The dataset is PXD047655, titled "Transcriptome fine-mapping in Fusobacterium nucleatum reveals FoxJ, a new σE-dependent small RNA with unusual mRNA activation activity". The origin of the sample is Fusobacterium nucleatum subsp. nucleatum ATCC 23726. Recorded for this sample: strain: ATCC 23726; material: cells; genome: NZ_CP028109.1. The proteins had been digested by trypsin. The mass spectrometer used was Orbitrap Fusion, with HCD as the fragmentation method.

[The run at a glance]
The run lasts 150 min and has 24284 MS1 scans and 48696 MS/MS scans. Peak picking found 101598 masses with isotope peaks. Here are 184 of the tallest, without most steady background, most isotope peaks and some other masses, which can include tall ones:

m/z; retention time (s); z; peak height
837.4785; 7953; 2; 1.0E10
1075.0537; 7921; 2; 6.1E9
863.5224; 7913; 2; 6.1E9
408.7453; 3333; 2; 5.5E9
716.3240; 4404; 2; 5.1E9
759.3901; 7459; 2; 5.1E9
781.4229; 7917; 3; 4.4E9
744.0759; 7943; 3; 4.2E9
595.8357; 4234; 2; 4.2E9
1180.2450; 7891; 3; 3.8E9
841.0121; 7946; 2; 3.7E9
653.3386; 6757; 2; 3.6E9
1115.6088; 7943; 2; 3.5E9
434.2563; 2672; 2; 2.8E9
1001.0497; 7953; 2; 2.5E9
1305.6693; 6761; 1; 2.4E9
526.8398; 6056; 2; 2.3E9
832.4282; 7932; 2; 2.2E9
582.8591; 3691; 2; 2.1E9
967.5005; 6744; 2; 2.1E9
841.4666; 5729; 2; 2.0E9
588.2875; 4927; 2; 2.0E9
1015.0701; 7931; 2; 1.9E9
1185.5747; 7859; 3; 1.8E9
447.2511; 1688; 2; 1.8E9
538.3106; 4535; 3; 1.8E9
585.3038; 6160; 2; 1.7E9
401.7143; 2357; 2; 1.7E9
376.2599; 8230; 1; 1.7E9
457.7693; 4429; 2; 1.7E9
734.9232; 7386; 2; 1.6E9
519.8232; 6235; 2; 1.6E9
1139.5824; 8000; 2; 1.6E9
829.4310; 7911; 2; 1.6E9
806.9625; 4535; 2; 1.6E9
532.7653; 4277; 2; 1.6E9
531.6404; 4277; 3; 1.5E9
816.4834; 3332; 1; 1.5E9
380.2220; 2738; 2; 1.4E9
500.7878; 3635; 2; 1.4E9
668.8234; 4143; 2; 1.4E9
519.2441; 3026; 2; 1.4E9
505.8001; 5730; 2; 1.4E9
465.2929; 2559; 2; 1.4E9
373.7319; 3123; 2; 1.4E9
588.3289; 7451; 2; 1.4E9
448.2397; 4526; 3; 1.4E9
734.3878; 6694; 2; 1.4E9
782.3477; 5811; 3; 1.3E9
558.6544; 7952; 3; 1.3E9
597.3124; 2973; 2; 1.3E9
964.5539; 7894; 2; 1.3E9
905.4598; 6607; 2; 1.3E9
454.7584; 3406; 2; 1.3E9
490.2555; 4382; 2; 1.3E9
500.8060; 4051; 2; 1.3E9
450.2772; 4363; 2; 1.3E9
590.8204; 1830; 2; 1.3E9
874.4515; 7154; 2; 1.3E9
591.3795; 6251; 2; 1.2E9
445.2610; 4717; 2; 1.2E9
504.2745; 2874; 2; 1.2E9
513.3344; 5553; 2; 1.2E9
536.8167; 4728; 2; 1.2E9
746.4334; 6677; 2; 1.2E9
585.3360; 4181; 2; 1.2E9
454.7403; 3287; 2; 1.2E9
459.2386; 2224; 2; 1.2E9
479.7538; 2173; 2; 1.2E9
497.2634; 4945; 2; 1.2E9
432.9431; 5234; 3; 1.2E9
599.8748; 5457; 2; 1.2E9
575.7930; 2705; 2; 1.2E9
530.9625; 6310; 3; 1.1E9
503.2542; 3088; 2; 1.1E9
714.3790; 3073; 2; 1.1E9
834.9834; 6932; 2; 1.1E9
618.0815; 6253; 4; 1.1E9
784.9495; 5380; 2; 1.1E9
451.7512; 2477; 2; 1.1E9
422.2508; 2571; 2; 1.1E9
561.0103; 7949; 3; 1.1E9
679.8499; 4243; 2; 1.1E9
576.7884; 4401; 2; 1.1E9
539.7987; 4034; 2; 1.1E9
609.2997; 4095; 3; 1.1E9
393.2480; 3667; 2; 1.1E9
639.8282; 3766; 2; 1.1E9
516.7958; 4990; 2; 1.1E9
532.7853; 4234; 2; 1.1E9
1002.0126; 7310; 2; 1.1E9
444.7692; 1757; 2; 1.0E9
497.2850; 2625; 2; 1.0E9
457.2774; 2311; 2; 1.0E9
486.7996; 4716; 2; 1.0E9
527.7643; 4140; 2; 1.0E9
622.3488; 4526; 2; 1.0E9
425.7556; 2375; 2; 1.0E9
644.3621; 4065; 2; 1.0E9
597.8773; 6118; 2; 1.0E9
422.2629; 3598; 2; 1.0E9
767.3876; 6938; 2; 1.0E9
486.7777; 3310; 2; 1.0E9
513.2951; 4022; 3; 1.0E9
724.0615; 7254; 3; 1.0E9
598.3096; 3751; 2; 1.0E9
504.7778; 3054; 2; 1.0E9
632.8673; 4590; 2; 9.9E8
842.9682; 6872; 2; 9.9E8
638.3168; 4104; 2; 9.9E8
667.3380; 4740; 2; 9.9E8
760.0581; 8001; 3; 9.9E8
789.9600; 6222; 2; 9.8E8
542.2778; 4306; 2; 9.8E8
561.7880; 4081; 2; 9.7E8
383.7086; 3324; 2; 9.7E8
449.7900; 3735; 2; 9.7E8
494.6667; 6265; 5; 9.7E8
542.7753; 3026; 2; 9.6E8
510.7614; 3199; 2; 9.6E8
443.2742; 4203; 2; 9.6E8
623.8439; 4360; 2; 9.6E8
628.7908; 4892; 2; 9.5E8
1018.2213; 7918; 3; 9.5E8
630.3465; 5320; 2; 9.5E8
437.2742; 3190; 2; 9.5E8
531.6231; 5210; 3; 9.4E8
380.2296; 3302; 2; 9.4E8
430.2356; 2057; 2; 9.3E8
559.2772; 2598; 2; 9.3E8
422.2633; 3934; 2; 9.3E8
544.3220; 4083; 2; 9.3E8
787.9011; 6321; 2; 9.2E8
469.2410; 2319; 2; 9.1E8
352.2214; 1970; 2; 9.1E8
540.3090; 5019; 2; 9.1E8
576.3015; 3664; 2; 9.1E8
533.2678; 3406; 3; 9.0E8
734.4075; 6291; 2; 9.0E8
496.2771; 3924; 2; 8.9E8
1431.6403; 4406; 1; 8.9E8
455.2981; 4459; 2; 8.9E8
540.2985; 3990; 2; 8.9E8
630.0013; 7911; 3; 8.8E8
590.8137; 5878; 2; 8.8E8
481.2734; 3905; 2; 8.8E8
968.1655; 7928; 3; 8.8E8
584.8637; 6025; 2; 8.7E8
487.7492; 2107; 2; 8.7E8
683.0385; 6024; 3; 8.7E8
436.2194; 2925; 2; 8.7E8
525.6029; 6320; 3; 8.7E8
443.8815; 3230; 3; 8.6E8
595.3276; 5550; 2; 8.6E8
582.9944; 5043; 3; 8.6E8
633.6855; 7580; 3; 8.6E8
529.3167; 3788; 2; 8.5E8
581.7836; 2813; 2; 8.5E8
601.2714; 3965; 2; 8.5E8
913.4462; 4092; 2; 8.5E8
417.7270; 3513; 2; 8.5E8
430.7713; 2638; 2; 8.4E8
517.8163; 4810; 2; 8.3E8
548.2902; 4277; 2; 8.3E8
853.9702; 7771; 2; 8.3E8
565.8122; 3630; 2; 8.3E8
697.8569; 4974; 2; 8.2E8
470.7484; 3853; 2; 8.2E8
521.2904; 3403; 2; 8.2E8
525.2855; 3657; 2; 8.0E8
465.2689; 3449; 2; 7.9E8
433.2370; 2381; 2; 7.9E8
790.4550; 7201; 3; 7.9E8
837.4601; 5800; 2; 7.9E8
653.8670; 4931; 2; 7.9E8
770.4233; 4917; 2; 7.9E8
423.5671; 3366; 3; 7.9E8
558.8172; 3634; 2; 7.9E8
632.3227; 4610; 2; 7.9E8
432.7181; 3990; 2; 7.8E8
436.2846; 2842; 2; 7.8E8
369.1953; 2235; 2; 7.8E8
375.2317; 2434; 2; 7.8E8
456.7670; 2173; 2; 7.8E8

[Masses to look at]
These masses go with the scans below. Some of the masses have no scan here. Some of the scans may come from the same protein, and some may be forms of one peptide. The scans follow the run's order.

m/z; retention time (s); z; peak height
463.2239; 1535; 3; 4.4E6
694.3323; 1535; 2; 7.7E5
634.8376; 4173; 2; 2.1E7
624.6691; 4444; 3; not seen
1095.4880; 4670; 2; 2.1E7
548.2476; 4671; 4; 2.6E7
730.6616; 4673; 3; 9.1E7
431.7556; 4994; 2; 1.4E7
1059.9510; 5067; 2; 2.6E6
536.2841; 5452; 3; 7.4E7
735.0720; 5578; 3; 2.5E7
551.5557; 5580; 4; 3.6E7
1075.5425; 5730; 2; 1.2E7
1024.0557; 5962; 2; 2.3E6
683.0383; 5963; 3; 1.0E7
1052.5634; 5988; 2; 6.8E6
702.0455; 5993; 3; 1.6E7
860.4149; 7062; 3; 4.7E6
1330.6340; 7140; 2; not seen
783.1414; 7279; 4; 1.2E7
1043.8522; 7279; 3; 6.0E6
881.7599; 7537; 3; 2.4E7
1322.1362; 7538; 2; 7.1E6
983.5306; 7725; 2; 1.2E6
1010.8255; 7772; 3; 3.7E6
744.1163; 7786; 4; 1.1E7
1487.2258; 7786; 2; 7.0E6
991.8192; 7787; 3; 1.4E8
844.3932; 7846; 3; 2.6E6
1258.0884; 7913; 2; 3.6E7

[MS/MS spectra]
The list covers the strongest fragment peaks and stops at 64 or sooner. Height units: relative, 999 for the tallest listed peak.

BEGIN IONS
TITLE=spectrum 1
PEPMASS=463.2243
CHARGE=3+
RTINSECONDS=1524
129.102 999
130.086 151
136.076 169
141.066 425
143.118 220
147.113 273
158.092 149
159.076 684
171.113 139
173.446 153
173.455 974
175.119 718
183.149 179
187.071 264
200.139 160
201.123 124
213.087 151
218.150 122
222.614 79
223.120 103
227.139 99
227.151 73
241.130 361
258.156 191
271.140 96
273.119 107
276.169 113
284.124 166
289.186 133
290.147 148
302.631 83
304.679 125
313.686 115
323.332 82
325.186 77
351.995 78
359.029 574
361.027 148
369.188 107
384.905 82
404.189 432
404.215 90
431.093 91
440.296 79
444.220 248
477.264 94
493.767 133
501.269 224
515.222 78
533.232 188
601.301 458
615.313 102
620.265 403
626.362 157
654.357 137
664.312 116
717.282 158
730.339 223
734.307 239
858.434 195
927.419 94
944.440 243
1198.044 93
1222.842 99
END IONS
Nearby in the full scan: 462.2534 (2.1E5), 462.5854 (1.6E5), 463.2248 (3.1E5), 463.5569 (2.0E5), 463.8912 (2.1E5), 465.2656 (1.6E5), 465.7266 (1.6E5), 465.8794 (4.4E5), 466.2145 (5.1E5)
Peptide matches:
1. GETRPINSENDR [very high, 99%]
Annotation: {"y1": 175.119, "y2": 290.147, "y3": 404.189, "y4": 533.232, "y5": 620.265, "y6": 734.307, "y8": 944.440, "y10^2": 601.301, "b2": 187.071, "b4": 444.220, "b4^2": 222.614, "b5^2": 271.140, "b6": 654.357, "y1-NH3": 158.092, "y2-NH3": 273.119, "y4-H2O": 515.222, "y6-NH3": 717.282, "y8-NH3": 927.419, "a2": 159.076, "a6": 626.362, "PIN internal": 325.186}

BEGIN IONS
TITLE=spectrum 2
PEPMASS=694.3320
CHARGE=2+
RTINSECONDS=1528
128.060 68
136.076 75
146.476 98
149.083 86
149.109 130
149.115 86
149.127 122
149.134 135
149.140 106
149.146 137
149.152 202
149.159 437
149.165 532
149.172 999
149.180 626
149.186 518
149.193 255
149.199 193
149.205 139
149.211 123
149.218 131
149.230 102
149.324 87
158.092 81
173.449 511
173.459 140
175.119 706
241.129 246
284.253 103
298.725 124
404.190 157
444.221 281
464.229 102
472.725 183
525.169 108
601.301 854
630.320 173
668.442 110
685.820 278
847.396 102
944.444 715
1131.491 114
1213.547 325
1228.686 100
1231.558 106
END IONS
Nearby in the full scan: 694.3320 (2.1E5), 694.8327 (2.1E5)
The same neutral mass as scan 1, at another charge and at about the same time. Shared peaks include that scan's b4, y1, y3, y8 and y10^2.
Peptide matches:
1. GETRPINSENDR [high, 90%]
Annotation: {"y1": 175.119, "y3": 404.190, "y7": 847.396, "y8": 944.444, "y8^2": 472.725, "y10^2": 601.301, "b4": 444.221, "b11": 1213.547, "y1-NH3": 158.092, "parent-NH3^2": 685.820}

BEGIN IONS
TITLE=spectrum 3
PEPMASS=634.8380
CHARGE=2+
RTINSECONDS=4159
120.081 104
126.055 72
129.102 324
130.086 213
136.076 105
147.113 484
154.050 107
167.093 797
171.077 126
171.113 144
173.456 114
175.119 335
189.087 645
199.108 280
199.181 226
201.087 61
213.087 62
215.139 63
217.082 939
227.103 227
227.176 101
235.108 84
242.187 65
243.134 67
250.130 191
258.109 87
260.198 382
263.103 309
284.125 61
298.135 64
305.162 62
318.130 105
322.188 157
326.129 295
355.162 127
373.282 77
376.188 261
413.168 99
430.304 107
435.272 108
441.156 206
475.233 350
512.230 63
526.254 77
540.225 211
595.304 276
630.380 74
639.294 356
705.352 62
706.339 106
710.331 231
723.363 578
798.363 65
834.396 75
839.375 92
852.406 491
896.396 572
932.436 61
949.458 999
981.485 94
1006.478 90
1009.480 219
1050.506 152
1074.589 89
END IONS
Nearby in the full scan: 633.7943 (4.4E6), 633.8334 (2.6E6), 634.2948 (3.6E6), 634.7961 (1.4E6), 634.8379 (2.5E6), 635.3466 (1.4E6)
Peptide matches:
1. H[Carbamidomethyl]MDVVAEGIIK [moderate, 75%]
2. [Carbamidomethyl]-HMDVVAEGIIK [very low, 15%]
Annotation for the leading candidate: {"y1": 147.113, "y2": 260.198, "y3": 373.282, "y4": 430.304, "y6": 630.380, "y10": 1074.589, "b2": 326.129, "b3": 441.156, "b4": 540.225, "b5": 639.294, "b6": 710.331, "b7": 839.375, "b8": 896.396, "b9": 1009.480, "y1-H2O": 129.102, "y1-NH3": 130.086, "y2-H2O": 242.187, "a1": 167.093, "a2": 298.135, "a4": 512.230, "a9": 981.485, "AEG internal": 258.109}

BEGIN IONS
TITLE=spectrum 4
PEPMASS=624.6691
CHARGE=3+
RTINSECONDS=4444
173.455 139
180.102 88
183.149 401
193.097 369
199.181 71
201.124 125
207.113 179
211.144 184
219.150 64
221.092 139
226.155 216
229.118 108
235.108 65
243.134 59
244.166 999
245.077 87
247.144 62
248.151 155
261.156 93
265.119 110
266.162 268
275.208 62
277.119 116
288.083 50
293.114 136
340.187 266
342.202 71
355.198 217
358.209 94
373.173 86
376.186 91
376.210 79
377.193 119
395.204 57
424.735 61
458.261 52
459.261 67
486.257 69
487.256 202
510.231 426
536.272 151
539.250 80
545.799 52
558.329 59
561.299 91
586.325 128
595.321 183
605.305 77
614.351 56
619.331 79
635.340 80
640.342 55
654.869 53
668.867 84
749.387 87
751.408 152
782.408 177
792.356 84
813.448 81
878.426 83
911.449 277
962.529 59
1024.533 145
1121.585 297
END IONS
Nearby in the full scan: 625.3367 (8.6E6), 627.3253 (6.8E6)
Peptide matches:
1. HKEDIKPLEFVYEPK [very high, 99%]
Annotation: {"y2": 244.166, "y4": 536.272, "y5": 635.340, "y6": 782.408, "y7": 911.449, "y8": 1024.533, "y9": 1121.585, "y9^2": 561.299, "b2": 266.162, "b3": 395.204, "b4": 510.231, "b6": 751.408, "b6^2": 376.210, "b7^2": 424.735, "b9^2": 545.799, "b10^2": 619.331, "b11^2": 668.867, "y2-H2O": 226.155, "y3-H2O": 355.198, "b2-H2O": 248.151, "b3-H2O": 377.193, "b5-H2O": 605.305, "PL-CO internal": 183.149, "DI-CO internal": 201.124, "PL internal": 211.144, "FV-CO internal": 219.150, "DI internal": 229.118, "LE internal": 243.134, "ED internal": 245.077, "FV internal": 247.144, "YE-CO internal": 265.119, "EF internal": 277.119, "YE internal": 293.114, "PLE internal": 340.187, "KED internal": 373.173, "EFV internal": 376.186, "KEDI internal": 486.257, "PLEF internal": 487.256, "EFVY internal": 539.250, "PLEFV internal": 586.325, "PLEFVY internal": 749.387}

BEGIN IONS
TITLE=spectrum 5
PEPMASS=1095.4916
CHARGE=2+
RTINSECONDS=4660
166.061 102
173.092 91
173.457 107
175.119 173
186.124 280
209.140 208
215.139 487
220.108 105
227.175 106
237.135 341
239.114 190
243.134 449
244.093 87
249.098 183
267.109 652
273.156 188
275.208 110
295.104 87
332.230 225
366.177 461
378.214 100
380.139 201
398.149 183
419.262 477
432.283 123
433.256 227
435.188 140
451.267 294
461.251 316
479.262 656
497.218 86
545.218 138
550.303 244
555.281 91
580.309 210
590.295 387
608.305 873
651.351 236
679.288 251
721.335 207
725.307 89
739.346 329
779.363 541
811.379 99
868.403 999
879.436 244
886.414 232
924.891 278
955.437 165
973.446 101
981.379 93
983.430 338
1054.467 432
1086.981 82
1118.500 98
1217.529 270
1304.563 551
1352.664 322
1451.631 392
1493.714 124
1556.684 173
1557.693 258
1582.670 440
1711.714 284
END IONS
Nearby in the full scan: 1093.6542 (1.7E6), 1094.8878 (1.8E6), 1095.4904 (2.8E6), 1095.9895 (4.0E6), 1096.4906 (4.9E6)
Peptide matches:
1. EIVHEMFSYADGC[Carbamidomethyl]TMSGKK [very high, 99%]
Annotation: {"y2": 275.208, "y3": 332.230, "y4": 419.262, "y5": 550.303, "y6": 651.351, "y7": 811.379, "y8": 868.403, "y9": 983.430, "y10": 1054.467, "y11": 1217.529, "y12": 1304.563, "y13": 1451.631, "y14": 1582.670, "y15": 1711.714, "y16^2": 924.891, "b2": 243.134, "b4": 479.262, "b5": 608.305, "b6": 739.346, "b7": 886.414, "b8": 973.446, "b4-H2O": 461.251, "b5-H2O": 590.295, "b6-H2O": 721.335, "b8-H2O": 955.437, "b9-H2O": 1118.500, "a2": 215.139, "a4": 451.267, "a5": 580.309, "parent-NH3^2": 1086.981, "GK internal": 186.124, "VH-CO internal": 209.140, "VH internal": 237.135, "HE-CO internal": 239.114, "ADG internal": 244.093, "HE-H2O internal": 249.098, "HE internal": 267.109, "SGK internal": 273.156, "VHE internal": 366.177, "HEM-H2O internal": 380.139, "HEM internal": 398.149, "VHEM internal": 497.218, "HEMF internal": 545.218}

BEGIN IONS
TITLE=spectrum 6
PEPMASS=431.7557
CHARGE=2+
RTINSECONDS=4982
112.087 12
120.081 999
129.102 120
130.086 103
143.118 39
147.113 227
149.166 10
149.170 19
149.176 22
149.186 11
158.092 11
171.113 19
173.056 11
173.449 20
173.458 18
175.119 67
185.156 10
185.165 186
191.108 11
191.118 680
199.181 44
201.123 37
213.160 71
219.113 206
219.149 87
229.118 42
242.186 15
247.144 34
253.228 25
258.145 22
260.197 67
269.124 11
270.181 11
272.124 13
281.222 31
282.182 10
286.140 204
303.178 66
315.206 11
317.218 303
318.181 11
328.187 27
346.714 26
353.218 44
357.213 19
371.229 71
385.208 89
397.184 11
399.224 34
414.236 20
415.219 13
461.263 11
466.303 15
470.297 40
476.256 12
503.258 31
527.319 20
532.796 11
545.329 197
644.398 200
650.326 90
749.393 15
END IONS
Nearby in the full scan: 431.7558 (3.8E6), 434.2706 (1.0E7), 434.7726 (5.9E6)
Peptide matches:
1. AFVLDGLK [very high, 98%]
Annotation: {"y1": 147.113, "y2": 260.197, "y3": 317.218, "y5": 545.329, "y6": 644.398, "b2": 219.113, "b3": 318.181, "y1-H2O": 129.102, "y1-NH3": 130.086, "y2-H2O": 242.186, "y4-H2O": 414.236, "y4-NH3": 415.219, "y5-H2O": 527.319, "a2": 191.118, "GL-CO internal": 143.118, "GL internal": 171.113, "DG internal": 173.056, "VL-CO internal": 185.165, "LD-CO internal": 201.123, "VL internal": 213.160, "FV-CO internal": 219.149, "LD internal": 229.118, "FV internal": 247.144, "LDG internal": 286.140, "VLD internal": 328.187, "VLDG internal": 385.208, "LDGL internal": 399.224, "F immonium": 120.081}

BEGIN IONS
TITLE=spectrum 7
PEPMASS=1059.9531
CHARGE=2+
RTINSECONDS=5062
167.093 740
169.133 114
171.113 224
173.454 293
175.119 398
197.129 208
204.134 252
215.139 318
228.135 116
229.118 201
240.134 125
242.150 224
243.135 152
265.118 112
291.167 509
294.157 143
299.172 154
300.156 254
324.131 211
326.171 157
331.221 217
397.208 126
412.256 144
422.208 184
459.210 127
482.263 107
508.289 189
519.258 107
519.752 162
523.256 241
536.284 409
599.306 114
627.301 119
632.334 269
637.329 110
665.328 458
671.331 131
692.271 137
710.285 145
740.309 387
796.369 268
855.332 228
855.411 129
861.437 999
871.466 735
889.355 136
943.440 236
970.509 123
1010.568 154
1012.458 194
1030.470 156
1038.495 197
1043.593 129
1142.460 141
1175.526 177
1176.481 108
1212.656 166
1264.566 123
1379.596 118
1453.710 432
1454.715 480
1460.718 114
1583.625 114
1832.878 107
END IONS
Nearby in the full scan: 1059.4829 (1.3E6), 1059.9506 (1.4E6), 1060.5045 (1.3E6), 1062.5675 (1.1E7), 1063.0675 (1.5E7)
Compared with scan 5, the neutral mass is about 71.08 Da lighter. The peaks in common include that scan's b2. Shifted by that mass, divided by the ion's charge: that scan's y2 to 204.134, y7 to 740.309, y16^2 to 889.355 (y15^2 here).
Peptide matches:
1. EIVH[Carbamidomethyl]EMFSYADGC[Carbamidomethyl]TMSGK [moderate, 75%]
Annotation: {"y2": 204.134, "y3": 291.167, "y4": 422.208, "y5": 523.256, "y7": 740.309, "y8": 855.332, "y14": 1583.625, "y15^2": 889.355, "b2": 243.135, "b4": 536.284, "b5": 665.328, "b6": 796.369, "b7": 943.440, "b8": 1030.470, "b10": 1264.566, "b11": 1379.596, "b8-H2O": 1012.458, "b9-H2O": 1175.526, "a2": 215.139, "a4": 508.289, "a5": 637.329}

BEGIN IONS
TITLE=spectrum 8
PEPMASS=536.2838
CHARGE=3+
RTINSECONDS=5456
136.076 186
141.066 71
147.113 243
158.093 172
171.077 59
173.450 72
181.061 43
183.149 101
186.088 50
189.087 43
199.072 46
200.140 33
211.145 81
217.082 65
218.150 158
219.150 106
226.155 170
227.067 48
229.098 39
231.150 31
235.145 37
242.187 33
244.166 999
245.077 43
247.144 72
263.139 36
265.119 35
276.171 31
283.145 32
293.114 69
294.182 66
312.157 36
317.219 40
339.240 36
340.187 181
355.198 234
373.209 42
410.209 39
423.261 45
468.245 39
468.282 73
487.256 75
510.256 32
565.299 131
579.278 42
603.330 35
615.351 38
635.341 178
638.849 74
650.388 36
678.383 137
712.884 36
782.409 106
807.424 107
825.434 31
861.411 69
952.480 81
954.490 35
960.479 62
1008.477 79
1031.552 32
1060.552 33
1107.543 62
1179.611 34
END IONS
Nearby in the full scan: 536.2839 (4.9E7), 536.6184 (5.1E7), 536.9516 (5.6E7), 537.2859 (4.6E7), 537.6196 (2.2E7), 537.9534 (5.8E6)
Compared with scan 4, this peptide measures about 265.16 Da lighter. Recurring here: that scan's y2, y5 and y6. Moved by the same mass: scan 4's b4 to 245.077 (b2 here).
Peptide matches:
1. EDIKPLEFVYEPK [very high, 99%]
Annotation: {"y1": 147.113, "y2": 244.166, "y3": 373.209, "y5": 635.341, "y6": 782.409, "b2": 245.077, "b7": 825.434, "y2-H2O": 226.155, "y3-H2O": 355.198, "b2-H2O": 227.067, "b4-H2O": 468.245, "b5-H2O": 565.299, "b6-H2O": 678.383, "b6-NH3^2": 340.187, "b7-H2O": 807.424, "b8-H2O": 954.490, "a2": 217.082, "PL-CO internal": 183.149, "PL internal": 211.145, "FV-CO internal": 219.150, "VY-CO internal": 235.145, "IK internal": 242.187, "FV internal": 247.144, "VY internal": 263.139, "YE-CO internal": 265.119, "YE internal": 293.114, "IKP internal": 339.240, "FVY internal": 410.209, "KPLE internal": 468.282, "PLEF internal": 487.256, "Y immonium": 136.076}

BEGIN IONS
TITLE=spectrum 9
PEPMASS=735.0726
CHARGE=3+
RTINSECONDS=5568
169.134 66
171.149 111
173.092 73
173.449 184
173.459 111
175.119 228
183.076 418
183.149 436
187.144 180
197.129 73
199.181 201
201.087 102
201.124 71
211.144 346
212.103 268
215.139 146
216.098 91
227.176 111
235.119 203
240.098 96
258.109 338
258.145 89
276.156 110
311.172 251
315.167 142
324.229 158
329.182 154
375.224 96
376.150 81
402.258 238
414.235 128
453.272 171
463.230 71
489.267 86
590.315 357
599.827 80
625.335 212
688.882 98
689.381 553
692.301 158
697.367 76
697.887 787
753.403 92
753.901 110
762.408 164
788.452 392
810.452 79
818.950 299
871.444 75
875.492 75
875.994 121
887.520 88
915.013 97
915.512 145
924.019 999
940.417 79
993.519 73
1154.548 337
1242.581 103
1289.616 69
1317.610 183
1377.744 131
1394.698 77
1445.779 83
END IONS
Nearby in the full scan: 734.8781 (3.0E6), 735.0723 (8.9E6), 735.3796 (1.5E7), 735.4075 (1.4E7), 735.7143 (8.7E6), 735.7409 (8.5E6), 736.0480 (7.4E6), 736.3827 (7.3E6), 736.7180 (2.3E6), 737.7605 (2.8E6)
Peptide matches:
1. EAGVPILEPVGGHAVFLDARR [very high, 99%]
Annotation: {"y1": 175.119, "y3": 402.258, "y11^2": 599.827, "y13^2": 697.887, "y14^2": 762.408, "y15^2": 818.950, "y16^2": 875.492, "y17^2": 924.019, "b2": 201.087, "b3": 258.109, "y13-NH3": 1377.744, "y13-H2O^2": 688.882, "y14-H2O^2": 753.403, "y14-NH3^2": 753.901, "y17-H2O^2": 915.013, "y17-NH3^2": 915.512, "b2-H2O": 183.076, "b3-H2O": 240.098, "a2": 173.092, "VP-CO internal": 169.134, "PI-CO internal": 183.149, "VP internal": 197.129, "IL-CO internal": 199.181, "PI internal": 211.144, "IL internal": 227.176, "PVGG internal": 311.172, "PIL internal": 324.229, "PILE internal": 453.272, "y16^2 M+1": 875.994}

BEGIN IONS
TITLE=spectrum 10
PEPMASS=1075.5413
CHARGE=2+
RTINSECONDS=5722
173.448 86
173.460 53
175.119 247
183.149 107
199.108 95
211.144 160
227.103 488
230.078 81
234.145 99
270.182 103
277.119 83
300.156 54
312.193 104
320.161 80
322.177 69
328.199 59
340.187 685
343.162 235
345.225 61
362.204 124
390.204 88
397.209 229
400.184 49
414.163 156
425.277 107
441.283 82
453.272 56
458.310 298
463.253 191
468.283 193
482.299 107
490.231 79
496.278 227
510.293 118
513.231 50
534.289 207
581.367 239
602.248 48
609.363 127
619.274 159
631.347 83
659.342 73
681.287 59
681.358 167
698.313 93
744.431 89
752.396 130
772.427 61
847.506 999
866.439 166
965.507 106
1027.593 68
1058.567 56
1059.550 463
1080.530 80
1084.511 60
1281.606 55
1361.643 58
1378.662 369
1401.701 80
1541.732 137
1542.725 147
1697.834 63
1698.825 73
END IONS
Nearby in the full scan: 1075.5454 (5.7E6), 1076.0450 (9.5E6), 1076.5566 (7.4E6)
Peptide matches:
1. LPEIGVYPSNDVNAFATGASK [very high, 99%]
Annotation: {"y2": 234.145, "y4": 362.204, "y5": 463.253, "y6": 534.289, "y7": 681.358, "y8": 752.396, "y9": 866.439, "y10": 965.507, "y11": 1080.530, "y13": 1281.606, "y14": 1378.662, "y15": 1541.732, "b2": 211.144, "b3": 340.187, "b4": 453.272, "b5": 510.293, "b6": 609.363, "b7": 772.427, "y14-NH3": 1361.643, "b3-H2O": 322.177, "a2": 183.149, "a3": 312.193, "a4": 425.277, "a5": 482.299, "a6": 581.367, "a7": 744.431, "IGV internal": 270.182, "EIG internal": 300.156, "GVY internal": 320.161, "PEIG internal": 397.209, "DVNA internal": 400.184, "PSND internal": 414.163, "PEIGV internal": 496.278, "PSNDV internal": 513.231, "PEIGVY internal": 659.342, "y15 M+1": 1542.725}

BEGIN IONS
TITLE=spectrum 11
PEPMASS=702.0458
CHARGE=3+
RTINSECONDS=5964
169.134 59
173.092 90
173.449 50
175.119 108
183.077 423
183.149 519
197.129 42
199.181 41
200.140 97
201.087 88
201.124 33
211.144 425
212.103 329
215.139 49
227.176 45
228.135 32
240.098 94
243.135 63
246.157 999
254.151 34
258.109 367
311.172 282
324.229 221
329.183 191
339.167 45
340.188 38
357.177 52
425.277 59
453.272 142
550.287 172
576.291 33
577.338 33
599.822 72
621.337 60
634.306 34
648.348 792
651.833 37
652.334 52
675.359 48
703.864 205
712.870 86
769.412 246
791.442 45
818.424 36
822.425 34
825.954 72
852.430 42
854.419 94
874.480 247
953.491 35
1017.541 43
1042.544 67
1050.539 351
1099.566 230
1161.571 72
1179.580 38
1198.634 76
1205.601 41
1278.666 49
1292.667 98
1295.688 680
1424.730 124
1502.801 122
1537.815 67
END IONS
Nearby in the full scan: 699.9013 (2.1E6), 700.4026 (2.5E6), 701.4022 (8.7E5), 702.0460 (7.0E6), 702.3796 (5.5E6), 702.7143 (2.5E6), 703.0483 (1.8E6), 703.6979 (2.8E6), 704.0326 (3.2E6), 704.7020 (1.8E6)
Against scan 9, this peptide measures about 99.08 Da lighter. The peaks in common include that scan's b2, b3 and y1. Moved by the same mass, divided by the ion's charge: that scan's y11^2 to 550.287 (y10^2 here), y13^2 to 648.348 (y12^2 here), y14^2 to 712.870 (y13^2 here), y15^2 to 769.412 (y14^2 here), y16^2 to 825.954 (y15^2 here).
Peptide matches:
1. EAGVPILEPVGGH[Carbamidomethyl]AVFLDAR [moderate, 75%]
Annotation: {"y1": 175.119, "y2": 246.157, "y5": 621.337, "y5^2": 311.172, "y7": 791.442, "y9": 1042.544, "y10": 1099.566, "y10^2": 550.287, "y11": 1198.634, "y11^2": 599.822, "y12": 1295.688, "y12^2": 648.348, "y13": 1424.730, "y13^2": 712.870, "y14": 1537.815, "y14^2": 769.412, "y15^2": 825.954, "y16^2": 874.480, "b2": 201.087, "b3": 258.109, "b4": 357.177, "y12-NH3": 1278.666, "y13-H2O^2": 703.864, "b2-H2O": 183.077, "b3-H2O": 240.098, "b4-H2O": 339.167, "a2": 173.092, "a4": 329.183, "VP-CO internal": 169.134, "PI-CO internal": 183.149, "VP internal": 197.129, "IL-CO internal": 199.181, "PI internal": 211.144, "LE-CO internal": 215.139, "IL internal": 227.176, "AGV internal": 228.135, "LE internal": 243.135, "GVP internal": 254.151, "PIL internal": 324.229, "LEP internal": 340.188, "PILE internal": 453.272, "PVGGH[Carbamidomethyl]A internal": 576.291}

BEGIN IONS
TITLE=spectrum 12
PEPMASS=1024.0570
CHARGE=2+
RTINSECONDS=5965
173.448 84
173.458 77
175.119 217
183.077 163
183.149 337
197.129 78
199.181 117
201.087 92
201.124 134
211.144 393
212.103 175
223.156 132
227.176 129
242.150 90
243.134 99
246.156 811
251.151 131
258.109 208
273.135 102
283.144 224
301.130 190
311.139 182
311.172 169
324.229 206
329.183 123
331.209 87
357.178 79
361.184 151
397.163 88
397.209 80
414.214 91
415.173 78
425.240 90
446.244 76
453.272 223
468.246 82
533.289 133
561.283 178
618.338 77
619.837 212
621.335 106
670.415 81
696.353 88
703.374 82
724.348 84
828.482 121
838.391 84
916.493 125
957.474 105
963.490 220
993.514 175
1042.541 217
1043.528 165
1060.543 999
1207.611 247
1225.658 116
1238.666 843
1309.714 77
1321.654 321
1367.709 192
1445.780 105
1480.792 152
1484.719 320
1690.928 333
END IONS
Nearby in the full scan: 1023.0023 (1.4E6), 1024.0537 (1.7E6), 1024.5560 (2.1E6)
Against scan 9, the neutral mass is about 156.10 Da lighter. Recurring here: that scan's b2, b3 and y1. Moved by the same mass, divided by the ion's charge: that scan's y3 to 246.156 (y2 here), y13^2 to 619.837 (y12^2 here).
Peptide matches:
1. EAGVPILEPVGGHAVFLDAR [very high, 99%]
Annotation: {"y1": 175.119, "y2": 246.156, "y3": 361.184, "y5": 621.335, "y10": 1042.541, "y12": 1238.666, "y12^2": 619.837, "y13": 1367.709, "y14": 1480.792, "y16": 1690.928, "b2": 201.087, "b3": 258.109, "b4": 357.178, "y6-NH3": 703.374, "b2-H2O": 183.077, "a4": 329.183, "PVGG internal": 311.172, "PIL internal": 324.229, "PILE internal": 453.272}
Likely also present: FYLHYNFPPYSVGEVGR, charge 2, m/z 1023.00; its peaks: b2 311.139, y3 331.209, b4 561.283, b5 724.348, b6 838.391, y9 963.490, y10 1060.543, y11 1207.611, y12 1321.654, y13 1484.719

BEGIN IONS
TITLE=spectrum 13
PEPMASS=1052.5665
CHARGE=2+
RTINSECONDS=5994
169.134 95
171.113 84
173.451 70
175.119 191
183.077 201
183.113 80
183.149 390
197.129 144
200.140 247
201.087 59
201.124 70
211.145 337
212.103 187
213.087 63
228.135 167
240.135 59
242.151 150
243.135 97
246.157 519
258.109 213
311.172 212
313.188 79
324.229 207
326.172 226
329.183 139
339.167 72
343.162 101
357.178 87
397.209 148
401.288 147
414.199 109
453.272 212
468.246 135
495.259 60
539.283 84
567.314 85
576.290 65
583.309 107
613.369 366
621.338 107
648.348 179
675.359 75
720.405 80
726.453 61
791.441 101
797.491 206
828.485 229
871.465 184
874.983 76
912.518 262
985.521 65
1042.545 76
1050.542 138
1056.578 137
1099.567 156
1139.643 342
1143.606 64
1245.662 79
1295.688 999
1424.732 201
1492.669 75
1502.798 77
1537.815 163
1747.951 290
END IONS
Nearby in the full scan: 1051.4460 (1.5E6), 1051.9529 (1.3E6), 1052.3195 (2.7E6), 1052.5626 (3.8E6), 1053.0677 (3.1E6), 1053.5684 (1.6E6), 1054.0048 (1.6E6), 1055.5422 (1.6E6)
Against scan 12, the neutral mass is about 57.02 Da heavier. The peaks in common include scan 12's b2, b3, b4, y1, y2 and y5. Moved by the same mass, divided by the ion's charge: that scan's y10 to 1099.567, y12 to 1295.688, y12^2 to 648.348, y13 to 1424.732, y14 to 1537.815.
Peptide matches:
1. EAGVPILEPVGGH[Carbamidomethyl]AVFLDAR [moderate, 75%]
Annotation: {"y1": 175.119, "y2": 246.157, "y5": 621.338, "y6": 720.405, "y7": 791.441, "y8": 985.521, "y9": 1042.545, "y10": 1099.567, "y12": 1295.688, "y12^2": 648.348, "y13": 1424.732, "y14": 1537.815, "y16": 1747.951, "b2": 201.087, "b3": 258.109, "b4": 357.178, "b6": 567.314, "b2-H2O": 183.077, "b4-H2O": 339.167, "a4": 329.183, "AGV internal": 228.135, "PVGG internal": 311.172, "PIL internal": 324.229, "EPV internal": 326.172, "PILE internal": 453.272, "PVGGH[Carbamidomethyl]A internal": 576.290}

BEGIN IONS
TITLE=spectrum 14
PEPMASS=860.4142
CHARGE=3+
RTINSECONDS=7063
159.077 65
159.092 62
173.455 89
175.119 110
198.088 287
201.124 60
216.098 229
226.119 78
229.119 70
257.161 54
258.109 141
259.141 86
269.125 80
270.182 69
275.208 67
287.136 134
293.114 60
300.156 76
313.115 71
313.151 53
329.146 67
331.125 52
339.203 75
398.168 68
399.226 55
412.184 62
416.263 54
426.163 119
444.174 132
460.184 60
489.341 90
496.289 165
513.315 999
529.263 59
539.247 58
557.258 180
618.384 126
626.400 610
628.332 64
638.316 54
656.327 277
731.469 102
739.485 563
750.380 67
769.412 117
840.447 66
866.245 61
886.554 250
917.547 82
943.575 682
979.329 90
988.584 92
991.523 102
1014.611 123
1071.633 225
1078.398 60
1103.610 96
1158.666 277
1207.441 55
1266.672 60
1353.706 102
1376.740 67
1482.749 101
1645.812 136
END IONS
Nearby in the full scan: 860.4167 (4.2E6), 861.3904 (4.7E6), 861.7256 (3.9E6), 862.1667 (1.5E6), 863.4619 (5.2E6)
Peptide matches:
1. ASGAAFDNTVYESYDAWIETIKK [very high, 99%]
Annotation: {"y2": 275.208, "y4": 489.341, "y5": 618.384, "y6": 731.469, "y7": 917.547, "y8": 988.584, "y9": 1103.610, "y10": 1266.672, "y11": 1353.706, "y12": 1482.749, "y13": 1645.812, "b2": 159.077, "b3": 216.098, "b4": 287.136, "b3-H2O": 198.088, "b4-H2O": 269.125, "a4": 259.141, "DNT-H2O internal": 313.115, "DNT internal": 331.125, "W immonium": 159.092}

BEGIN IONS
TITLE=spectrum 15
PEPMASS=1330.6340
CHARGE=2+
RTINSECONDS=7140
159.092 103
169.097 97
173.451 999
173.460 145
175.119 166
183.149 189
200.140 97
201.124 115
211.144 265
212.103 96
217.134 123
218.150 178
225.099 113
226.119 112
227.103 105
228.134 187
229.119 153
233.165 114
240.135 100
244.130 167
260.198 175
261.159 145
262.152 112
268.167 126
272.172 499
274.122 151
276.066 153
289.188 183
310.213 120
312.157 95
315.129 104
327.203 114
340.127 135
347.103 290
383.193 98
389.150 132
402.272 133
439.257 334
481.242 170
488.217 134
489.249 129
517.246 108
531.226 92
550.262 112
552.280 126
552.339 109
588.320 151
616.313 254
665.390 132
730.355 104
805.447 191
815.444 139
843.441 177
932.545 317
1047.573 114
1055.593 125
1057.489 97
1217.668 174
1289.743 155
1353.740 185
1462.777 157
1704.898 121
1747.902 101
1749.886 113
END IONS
Peptide matches:
1. KDC[Carbamidomethyl]LVNIGGFLC[Carbamidomethyl]M[Oxidation]NDEDLFLAAK picked at isotope +1 [high, 90%]
Annotation: {"y2": 218.150, "y3": 289.188, "y4": 402.272, "b2": 244.130, "b4": 517.246, "b5": 616.313, "b6": 730.355, "b7": 843.441, "y2-H2O": 200.140, "y2-NH3": 201.124, "b2-H2O": 226.119, "b2-NH3": 227.103, "a4": 489.249, "a5": 588.320, "a7": 815.444}

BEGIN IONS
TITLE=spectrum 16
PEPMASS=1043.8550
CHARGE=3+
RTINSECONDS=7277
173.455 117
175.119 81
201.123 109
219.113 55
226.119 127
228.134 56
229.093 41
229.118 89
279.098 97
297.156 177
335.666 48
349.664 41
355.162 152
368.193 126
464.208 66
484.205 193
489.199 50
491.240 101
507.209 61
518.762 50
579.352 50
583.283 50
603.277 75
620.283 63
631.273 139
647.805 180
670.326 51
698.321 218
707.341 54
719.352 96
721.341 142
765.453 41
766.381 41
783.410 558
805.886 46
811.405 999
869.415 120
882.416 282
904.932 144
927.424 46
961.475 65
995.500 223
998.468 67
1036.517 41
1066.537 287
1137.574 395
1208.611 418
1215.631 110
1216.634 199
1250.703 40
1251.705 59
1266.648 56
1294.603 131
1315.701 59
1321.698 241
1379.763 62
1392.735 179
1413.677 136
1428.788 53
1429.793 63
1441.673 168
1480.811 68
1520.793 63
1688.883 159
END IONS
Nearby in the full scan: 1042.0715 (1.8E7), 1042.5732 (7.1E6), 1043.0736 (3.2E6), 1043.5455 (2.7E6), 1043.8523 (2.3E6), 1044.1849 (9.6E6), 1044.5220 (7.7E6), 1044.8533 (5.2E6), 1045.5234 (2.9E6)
Peptide matches:
1. RFC[Carbamidomethyl]PHIPQEEFPAQALAAAIYVEC[Carbamidomethyl]GVR [very high, 99%]
Annotation: {"y1": 175.119, "y4": 491.240, "y5": 620.283, "y6": 719.352, "y7": 882.416, "y8": 995.500, "y9": 1066.537, "y10": 1137.574, "y11": 1208.611, "y12": 1321.698, "y13": 1392.735, "y14": 1520.793, "y16": 1688.883, "b3": 464.208, "b5": 698.321, "b5^2": 349.664, "b6": 811.405, "b8": 1036.517, "b8^2": 518.762, "b9^2": 583.283, "b10": 1294.603, "b10^2": 647.805, "b11": 1441.673, "b11^2": 721.341, "b14^2": 869.415, "b15^2": 904.932, "b16^2": 961.475, "a5": 670.326, "a6": 783.410, "a11": 1413.677, "VE-CO internal": 201.123, "PQ internal": 226.119, "VE internal": 229.118, "PAQ internal": 297.156, "PQE internal": 355.162, "PAQA internal": 368.193, "PQEE internal": 484.205, "PQEEF internal": 631.273}

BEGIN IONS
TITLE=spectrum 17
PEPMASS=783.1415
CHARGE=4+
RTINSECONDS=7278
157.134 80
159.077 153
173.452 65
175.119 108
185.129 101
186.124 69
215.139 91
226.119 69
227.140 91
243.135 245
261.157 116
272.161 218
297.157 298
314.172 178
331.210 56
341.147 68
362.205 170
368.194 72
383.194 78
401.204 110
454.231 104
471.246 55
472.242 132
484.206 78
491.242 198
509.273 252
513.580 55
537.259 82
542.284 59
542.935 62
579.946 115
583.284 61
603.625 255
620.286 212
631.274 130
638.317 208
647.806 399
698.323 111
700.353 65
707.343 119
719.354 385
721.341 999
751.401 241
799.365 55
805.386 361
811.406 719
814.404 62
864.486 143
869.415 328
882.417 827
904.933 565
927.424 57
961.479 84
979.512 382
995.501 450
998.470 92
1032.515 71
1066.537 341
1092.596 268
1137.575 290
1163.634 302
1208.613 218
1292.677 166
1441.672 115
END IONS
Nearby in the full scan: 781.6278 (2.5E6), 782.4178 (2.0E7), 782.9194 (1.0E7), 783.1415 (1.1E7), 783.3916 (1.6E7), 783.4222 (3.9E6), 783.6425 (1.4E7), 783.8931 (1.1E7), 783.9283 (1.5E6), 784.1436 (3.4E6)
Same neutral mass as scan 16, at another charge and at about the same time. Shared peaks include scan 16's y4, y5, y6, y7, y8, y9, y10 and y11.
Peptide matches:
1. RFC[Carbamidomethyl]PHIPQEEFPAQALAAAIYVEC[Carbamidomethyl]GVR [very high, 99%]
Annotation: {"y1": 175.119, "y3": 331.210, "y4": 491.242, "y5": 620.286, "y6": 719.354, "y7": 882.417, "y8": 995.501, "y9": 1066.537, "y10": 1137.575, "y11": 1208.613, "b5": 698.323, "b6": 811.406, "b9^2": 583.284, "b10^2": 647.806, "b11": 1441.672, "b11^2": 721.341, "b12^3": 513.580, "b13^2": 805.386, "b13^3": 537.259, "b14^2": 869.415, "b14^3": 579.946, "b15^2": 904.933, "b15^3": 603.625, "b16^2": 961.479, "b18^2": 1032.515, "AL-CO internal": 157.134, "AL internal": 185.129, "PQ internal": 226.119, "PAQ internal": 297.157, "PAQA internal": 368.194, "PQEE internal": 484.206, "PQEEF internal": 631.274}

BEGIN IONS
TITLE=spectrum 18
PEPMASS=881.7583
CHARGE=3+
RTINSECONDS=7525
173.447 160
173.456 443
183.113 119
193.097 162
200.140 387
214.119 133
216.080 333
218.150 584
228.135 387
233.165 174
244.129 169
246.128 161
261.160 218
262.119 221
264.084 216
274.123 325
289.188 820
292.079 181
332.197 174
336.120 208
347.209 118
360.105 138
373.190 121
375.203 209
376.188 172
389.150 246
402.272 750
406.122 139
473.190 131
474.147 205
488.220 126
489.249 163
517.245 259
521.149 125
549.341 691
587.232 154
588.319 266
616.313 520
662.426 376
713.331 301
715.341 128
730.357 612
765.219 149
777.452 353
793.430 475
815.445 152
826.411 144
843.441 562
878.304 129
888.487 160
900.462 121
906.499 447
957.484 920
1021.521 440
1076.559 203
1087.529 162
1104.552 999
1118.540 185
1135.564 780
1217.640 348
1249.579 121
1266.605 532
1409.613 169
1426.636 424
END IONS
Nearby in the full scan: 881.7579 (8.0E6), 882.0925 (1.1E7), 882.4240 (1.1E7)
Peptide matches:
1. KDC[Carbamidomethyl]LVNIGGFLC[Carbamidomethyl]MNDEDLFLAAK [very high, 99%]
Annotation: {"y2": 218.150, "y3": 289.188, "y4": 402.272, "y5": 549.341, "y6": 662.426, "y7": 777.452, "y8": 906.499, "y9": 1021.521, "y10": 1135.564, "y11": 1266.605, "y12": 1426.636, "b2": 244.129, "b4": 517.245, "b5": 616.313, "b6": 730.357, "b7": 843.441, "b8": 900.462, "b9": 957.484, "b10": 1104.552, "b11": 1217.640, "y2-H2O": 200.140, "y8-H2O": 888.487, "y10-NH3": 1118.540, "y11-NH3": 1249.579, "y12-NH3": 1409.613, "b6-NH3": 713.331, "b7-NH3": 826.411, "b10-NH3": 1087.529, "a4": 489.249, "a5": 588.319, "a7": 815.445, "a10": 1076.559, "VN internal": 214.119, "NI internal": 228.135, "FL-CO internal": 233.165, "C[Carbamidomethyl]L-CO internal": 246.128, "FL internal": 261.160, "GGF internal": 262.119, "C[Carbamidomethyl]M-CO internal": 264.084, "C[Carbamidomethyl]L internal": 274.123, "C[Carbamidomethyl]M internal": 292.079, "FLA internal": 332.197, "DED internal": 360.105, "C[Carbamidomethyl]LV internal": 373.190, "IGGF internal": 375.203, "DLF internal": 376.188, "DC[Carbamidomethyl]L internal": 389.150, "C[Carbamidomethyl]MN internal": 406.122, "DEDL internal": 473.190, "NDED internal": 474.147, "DC[Carbamidomethyl]LV internal": 488.220, "C[Carbamidomethyl]MND internal": 521.149}

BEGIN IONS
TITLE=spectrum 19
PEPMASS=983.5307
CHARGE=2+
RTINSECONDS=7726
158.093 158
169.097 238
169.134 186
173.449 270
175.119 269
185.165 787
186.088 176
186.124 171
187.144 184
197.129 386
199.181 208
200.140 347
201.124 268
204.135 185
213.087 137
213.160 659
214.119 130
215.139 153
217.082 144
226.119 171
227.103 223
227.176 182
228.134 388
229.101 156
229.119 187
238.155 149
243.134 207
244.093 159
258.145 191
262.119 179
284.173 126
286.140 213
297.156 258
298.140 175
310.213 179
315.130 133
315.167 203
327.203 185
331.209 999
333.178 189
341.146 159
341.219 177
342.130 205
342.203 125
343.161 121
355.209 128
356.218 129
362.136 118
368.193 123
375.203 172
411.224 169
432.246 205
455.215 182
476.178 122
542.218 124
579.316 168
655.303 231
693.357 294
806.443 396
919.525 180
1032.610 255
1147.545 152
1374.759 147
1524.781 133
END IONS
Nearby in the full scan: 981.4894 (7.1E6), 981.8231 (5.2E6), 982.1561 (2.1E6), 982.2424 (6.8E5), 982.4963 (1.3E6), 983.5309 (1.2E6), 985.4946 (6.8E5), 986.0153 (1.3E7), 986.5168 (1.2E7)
Peptide matches:
1. IVESYGGEVIILNFVEGK [very high, 99%]
Annotation: {"y2": 204.135, "y3": 333.178, "y4": 432.246, "y5": 579.316, "y6": 693.357, "y7": 806.443, "y8": 919.525, "y9": 1032.610, "y13": 1374.759, "b2": 213.160, "b3": 342.203, "y2-H2O": 186.124, "y3-H2O": 315.167, "b4-H2O": 411.224, "a2": 185.165, "GGE internal": 244.093, "GEV internal": 286.140, "ILN internal": 341.219, "GGEV internal": 343.161, "LNF internal": 375.203}

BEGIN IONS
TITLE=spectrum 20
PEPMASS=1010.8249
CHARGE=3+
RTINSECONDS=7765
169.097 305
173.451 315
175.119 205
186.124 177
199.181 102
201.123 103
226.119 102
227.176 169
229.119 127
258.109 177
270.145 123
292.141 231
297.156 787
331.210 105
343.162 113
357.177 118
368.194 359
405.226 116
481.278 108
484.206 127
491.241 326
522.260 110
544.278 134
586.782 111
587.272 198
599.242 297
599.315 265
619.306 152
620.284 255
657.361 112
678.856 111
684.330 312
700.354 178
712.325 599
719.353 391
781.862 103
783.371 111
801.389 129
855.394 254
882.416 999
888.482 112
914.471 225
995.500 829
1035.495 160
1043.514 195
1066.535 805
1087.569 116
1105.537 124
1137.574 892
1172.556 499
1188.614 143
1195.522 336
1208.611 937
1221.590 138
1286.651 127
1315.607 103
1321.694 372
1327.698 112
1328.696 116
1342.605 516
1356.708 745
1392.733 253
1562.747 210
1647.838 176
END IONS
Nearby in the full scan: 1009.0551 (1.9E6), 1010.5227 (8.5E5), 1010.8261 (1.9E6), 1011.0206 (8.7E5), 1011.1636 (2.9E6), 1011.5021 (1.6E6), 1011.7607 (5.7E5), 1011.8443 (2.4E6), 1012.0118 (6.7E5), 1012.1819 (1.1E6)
Relative to scan 17, this peptide measures about 99.08 Da lighter. Shared peaks include that scan's y4, y5, y6, y7, y8, y9, y10 and y11. Shifted by that mass, divided by the ion's charge: that scan's b5 to 599.242 (b4 here), b6 to 712.325 (b5 here), b15^2 to 855.394 (b14^2 here).
Peptide matches:
1. FC[Carbamidomethyl]PH[Carbamidomethyl]IPQEEFPAQALAAAIYVEC[Carbamidomethyl]GVR [moderate, 70%]
Annotation: {"y1": 175.119, "y3": 331.210, "y4": 491.241, "y5": 620.284, "y6": 719.353, "y7": 882.416, "y8": 995.500, "y9": 1066.535, "y10": 1137.574, "y11": 1208.611, "y12": 1321.694, "y13": 1392.733, "b4": 599.242, "b5": 712.325, "b9": 1195.522, "b14^2": 855.394, "a5": 684.330, "PA internal": 169.097, "VE-CO internal": 201.123, "PQ internal": 226.119, "VE internal": 229.119, "QE internal": 258.109, "PH[Carbamidomethyl] internal": 292.141, "PAQ internal": 297.156, "PAQA internal": 368.194, "PH[Carbamidomethyl]I internal": 405.226, "PAQAL internal": 481.278, "PQEE internal": 484.206}

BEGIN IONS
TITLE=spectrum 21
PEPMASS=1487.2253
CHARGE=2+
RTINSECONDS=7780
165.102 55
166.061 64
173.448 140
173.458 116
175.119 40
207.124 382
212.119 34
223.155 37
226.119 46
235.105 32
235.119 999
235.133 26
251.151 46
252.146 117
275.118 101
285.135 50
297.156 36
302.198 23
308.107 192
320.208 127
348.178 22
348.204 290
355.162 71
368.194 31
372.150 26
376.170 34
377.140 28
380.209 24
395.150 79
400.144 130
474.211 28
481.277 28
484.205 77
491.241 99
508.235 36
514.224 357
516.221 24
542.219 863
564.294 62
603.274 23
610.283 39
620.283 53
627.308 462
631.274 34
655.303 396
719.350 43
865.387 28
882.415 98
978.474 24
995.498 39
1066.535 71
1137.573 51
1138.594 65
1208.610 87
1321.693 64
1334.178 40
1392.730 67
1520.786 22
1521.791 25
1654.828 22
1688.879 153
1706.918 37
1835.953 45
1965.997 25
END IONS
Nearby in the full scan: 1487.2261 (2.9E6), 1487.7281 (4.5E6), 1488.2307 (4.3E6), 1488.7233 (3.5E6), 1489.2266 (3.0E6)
Compared with scan 17, this peptide measures about 156.10 Da lighter. Recurring here: scan 17's y4, y5, y6, y7, y8, y9, y10 and y11. Moved by the same mass: scan 17's b5 to 542.219 (b4 here), b6 to 655.303 (b5 here).
Peptide matches:
1. FC[Carbamidomethyl]PHIPQEEFPAQALAAAIYVEC[Carbamidomethyl]GVR [very high, 99%]
Annotation: {"y1": 175.119, "y4": 491.241, "y5": 620.283, "y6": 719.350, "y7": 882.415, "y8": 995.498, "y9": 1066.535, "y10": 1137.573, "y11": 1208.610, "y12": 1321.693, "y13": 1392.730, "y14": 1520.786, "y16": 1688.879, "y17": 1835.953, "b2": 308.107, "b4": 542.219, "b5": 655.303, "y4-NH3": 474.211, "y7-NH3": 865.387, "y8-NH3": 978.474, "a4": 514.224, "a5": 627.308, "PAQ internal": 297.156, "PHI internal": 348.204, "PQE internal": 355.162, "PAQA internal": 368.194, "C[Carbamidomethyl]PH internal": 395.150, "PAQAL internal": 481.277, "PQEE internal": 484.205, "C[Carbamidomethyl]PHI internal": 508.235, "PQEEF internal": 631.274, "y14 M+1": 1521.791}

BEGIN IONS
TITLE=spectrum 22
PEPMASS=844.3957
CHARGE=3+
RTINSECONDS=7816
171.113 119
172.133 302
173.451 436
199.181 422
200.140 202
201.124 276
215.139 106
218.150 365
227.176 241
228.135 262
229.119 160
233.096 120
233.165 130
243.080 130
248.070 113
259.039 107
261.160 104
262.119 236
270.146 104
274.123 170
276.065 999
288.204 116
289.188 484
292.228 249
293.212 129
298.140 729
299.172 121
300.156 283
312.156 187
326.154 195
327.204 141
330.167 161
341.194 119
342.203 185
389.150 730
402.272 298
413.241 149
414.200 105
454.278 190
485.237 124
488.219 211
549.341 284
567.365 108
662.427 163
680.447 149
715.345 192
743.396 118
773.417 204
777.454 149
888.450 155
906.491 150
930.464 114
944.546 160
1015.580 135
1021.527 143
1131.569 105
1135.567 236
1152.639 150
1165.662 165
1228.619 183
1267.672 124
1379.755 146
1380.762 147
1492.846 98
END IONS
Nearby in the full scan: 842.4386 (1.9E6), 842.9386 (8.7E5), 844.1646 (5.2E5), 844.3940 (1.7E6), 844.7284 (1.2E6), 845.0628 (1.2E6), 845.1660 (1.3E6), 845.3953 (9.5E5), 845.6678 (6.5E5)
Compared with scan 18, this peptide measures about 112.09 Da lighter. The peaks in common include scan 18's y3, y4, y5, y6, y7, y8, y9 and y10.
Peptide matches:
1. DC[Carbamidomethyl]LVNIGGFLC[Carbamidomethyl]M[Oxidation]NDEDLFLAAK [very high, 99%]
Annotation: {"y2": 218.150, "y3": 289.188, "y4": 402.272, "y5": 549.341, "y6": 662.427, "y7": 777.454, "y8": 906.491, "y9": 1021.527, "y10": 1135.567, "b2": 276.065, "b3": 389.150, "b4": 488.219, "b6": 715.345, "y2-H2O": 200.140, "y2-NH3": 201.124, "a2": 248.070, "IGG internal": 228.135, "GGF internal": 262.119, "LVN internal": 327.204}

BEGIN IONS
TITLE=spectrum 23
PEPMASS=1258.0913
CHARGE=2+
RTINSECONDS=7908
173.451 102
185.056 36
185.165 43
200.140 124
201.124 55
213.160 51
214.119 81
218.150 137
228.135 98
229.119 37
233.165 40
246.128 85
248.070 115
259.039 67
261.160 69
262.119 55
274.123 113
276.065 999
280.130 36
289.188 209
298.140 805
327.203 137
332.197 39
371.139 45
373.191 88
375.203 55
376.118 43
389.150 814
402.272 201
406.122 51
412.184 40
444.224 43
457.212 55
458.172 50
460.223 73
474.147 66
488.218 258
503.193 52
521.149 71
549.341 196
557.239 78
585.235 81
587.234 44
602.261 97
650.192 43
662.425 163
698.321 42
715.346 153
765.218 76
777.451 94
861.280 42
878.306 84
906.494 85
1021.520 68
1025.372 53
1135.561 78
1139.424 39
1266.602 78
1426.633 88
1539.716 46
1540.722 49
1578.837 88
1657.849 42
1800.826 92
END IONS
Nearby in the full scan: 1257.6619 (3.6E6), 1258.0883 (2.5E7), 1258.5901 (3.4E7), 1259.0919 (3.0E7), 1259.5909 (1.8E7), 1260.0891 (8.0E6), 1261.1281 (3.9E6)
Compared with scan 22, the neutral mass is about 16.00 Da lighter. The peaks in common include that scan's y3, y4, y5, y6, y7, y8, y9 and y10.
Peptide matches:
1. DC[Carbamidomethyl]LVNIGGFLC[Carbamidomethyl]MNDEDLFLAAK [very high, 99%]
Annotation: {"y2": 218.150, "y3": 289.188, "y4": 402.272, "y5": 549.341, "y6": 662.425, "y7": 777.451, "y8": 906.494, "y9": 1021.520, "y10": 1135.561, "y11": 1266.602, "y12": 1426.633, "y13": 1539.716, "y16": 1800.826, "b2": 276.065, "b3": 389.150, "b4": 488.218, "b5": 602.261, "b6": 715.346, "y2-H2O": 200.140, "y2-NH3": 201.124, "b3-H2O": 371.139, "b5-NH3": 585.235, "b6-NH3": 698.321, "a2": 248.070, "a4": 460.223, "LV-CO internal": 185.165, "LV internal": 213.160, "VN internal": 214.119, "NI internal": 228.135, "DL internal": 229.119, "FL-CO internal": 233.165, "C[Carbamidomethyl]L-CO internal": 246.128, "FL internal": 261.160, "GGF internal": 262.119, "C[Carbamidomethyl]L internal": 274.123, "LVN internal": 327.203, "FLA internal": 332.197, "C[Carbamidomethyl]LV internal": 373.191, "IGGF internal": 375.203, "C[Carbamidomethyl]MN internal": 406.122, "NDED internal": 474.147, "C[Carbamidomethyl]MND internal": 521.149, "y13 M+1": 1540.722}

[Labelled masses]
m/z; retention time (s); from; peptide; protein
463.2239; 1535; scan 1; GETRPINSENDR; rfaE2
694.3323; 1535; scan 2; GETRPINSENDR; rfaE2
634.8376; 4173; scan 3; H[Carbamidomethyl]MDVVAEGIIK (site uncertain); tpl
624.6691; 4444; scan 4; HKEDIKPLEFVYEPK; tpl
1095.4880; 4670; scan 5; EIVHEMFSYADGC[Carbamidomethyl]TMSGKK; tpl
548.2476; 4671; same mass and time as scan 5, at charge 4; EIVHEMFSYADGC[Carbamidomethyl]TMSGKK; tpl
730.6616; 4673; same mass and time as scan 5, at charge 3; EIVHEMFSYADGC[Carbamidomethyl]TMSGKK; tpl
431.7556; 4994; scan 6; AFVLDGLK; rfaE2
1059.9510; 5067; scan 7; EIVH[Carbamidomethyl]EMFSYADGC[Carbamidomethyl]TMSGK (uncertain); tpl, if the peptide is right
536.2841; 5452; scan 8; EDIKPLEFVYEPK; tpl
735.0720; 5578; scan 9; EAGVPILEPVGGHAVFLDARR; tpl
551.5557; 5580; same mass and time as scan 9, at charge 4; EAGVPILEPVGGHAVFLDARR; tpl
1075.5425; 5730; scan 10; LPEIGVYPSNDVNAFATGASK; Peptidase, M48 family (D5REG0)
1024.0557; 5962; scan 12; EAGVPILEPVGGHAVFLDAR; tpl
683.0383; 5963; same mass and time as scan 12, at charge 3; EAGVPILEPVGGHAVFLDAR; tpl
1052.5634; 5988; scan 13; EAGVPILEPVGGH[Carbamidomethyl]AVFLDAR (uncertain); tpl, if the peptide is right
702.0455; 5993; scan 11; EAGVPILEPVGGH[Carbamidomethyl]AVFLDAR (uncertain); tpl, if the peptide is right
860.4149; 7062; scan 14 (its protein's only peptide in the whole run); ASGAAFDNTVYESYDAWIETIKK; Uncharacterized protein (D5RE39) (rests on one peptide)
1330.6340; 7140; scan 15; KDC[Carbamidomethyl]LVNIGGFLC[Carbamidomethyl]M[Oxidation]NDEDLFLAAK picked at isotope +1; tpl
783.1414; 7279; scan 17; RFC[Carbamidomethyl]PHIPQEEFPAQALAAAIYVEC[Carbamidomethyl]GVR; tpl
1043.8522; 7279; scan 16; RFC[Carbamidomethyl]PHIPQEEFPAQALAAAIYVEC[Carbamidomethyl]GVR; tpl
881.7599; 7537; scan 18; KDC[Carbamidomethyl]LVNIGGFLC[Carbamidomethyl]MNDEDLFLAAK; tpl
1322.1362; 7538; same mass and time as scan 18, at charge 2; KDC[Carbamidomethyl]LVNIGGFLC[Carbamidomethyl]MNDEDLFLAAK; tpl
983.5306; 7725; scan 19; IVESYGGEVIILNFVEGK; rfaE2
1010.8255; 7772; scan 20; FC[Carbamidomethyl]PH[Carbamidomethyl]IPQEEFPAQALAAAIYVEC[Carbamidomethyl]GVR (uncertain); tpl, if the peptide is right
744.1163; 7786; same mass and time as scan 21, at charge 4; FC[Carbamidomethyl]PHIPQEEFPAQALAAAIYVEC[Carbamidomethyl]GVR; tpl
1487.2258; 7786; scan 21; FC[Carbamidomethyl]PHIPQEEFPAQALAAAIYVEC[Carbamidomethyl]GVR; tpl
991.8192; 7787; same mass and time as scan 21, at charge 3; FC[Carbamidomethyl]PHIPQEEFPAQALAAAIYVEC[Carbamidomethyl]GVR; tpl
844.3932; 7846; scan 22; DC[Carbamidomethyl]LVNIGGFLC[Carbamidomethyl]M[Oxidation]NDEDLFLAAK; tpl
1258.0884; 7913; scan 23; DC[Carbamidomethyl]LVNIGGFLC[Carbamidomethyl]MNDEDLFLAAK; tpl

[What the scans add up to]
- Scans 1, 2, 6 and 19: 3 peptides of D-glycero-beta-D-manno-heptose 1-phosphate adenylyltransferase (rfaE2, A0A3P1VU69). These scans cover residues 65-84 and 125-142 of its 154 residues.
- Scans 3, 4, 5, 8, 9, 12, 15, 16, 17, 18, 21, 22 and 23: 10 peptides of Tyrosine phenol-lyase (tpl, Q8RHM6). These scans cover residues 242-282, 334-380, 419-429 and 433-447 of its 460 residues. Scans 7, 11, 13 and 20 may belong here too.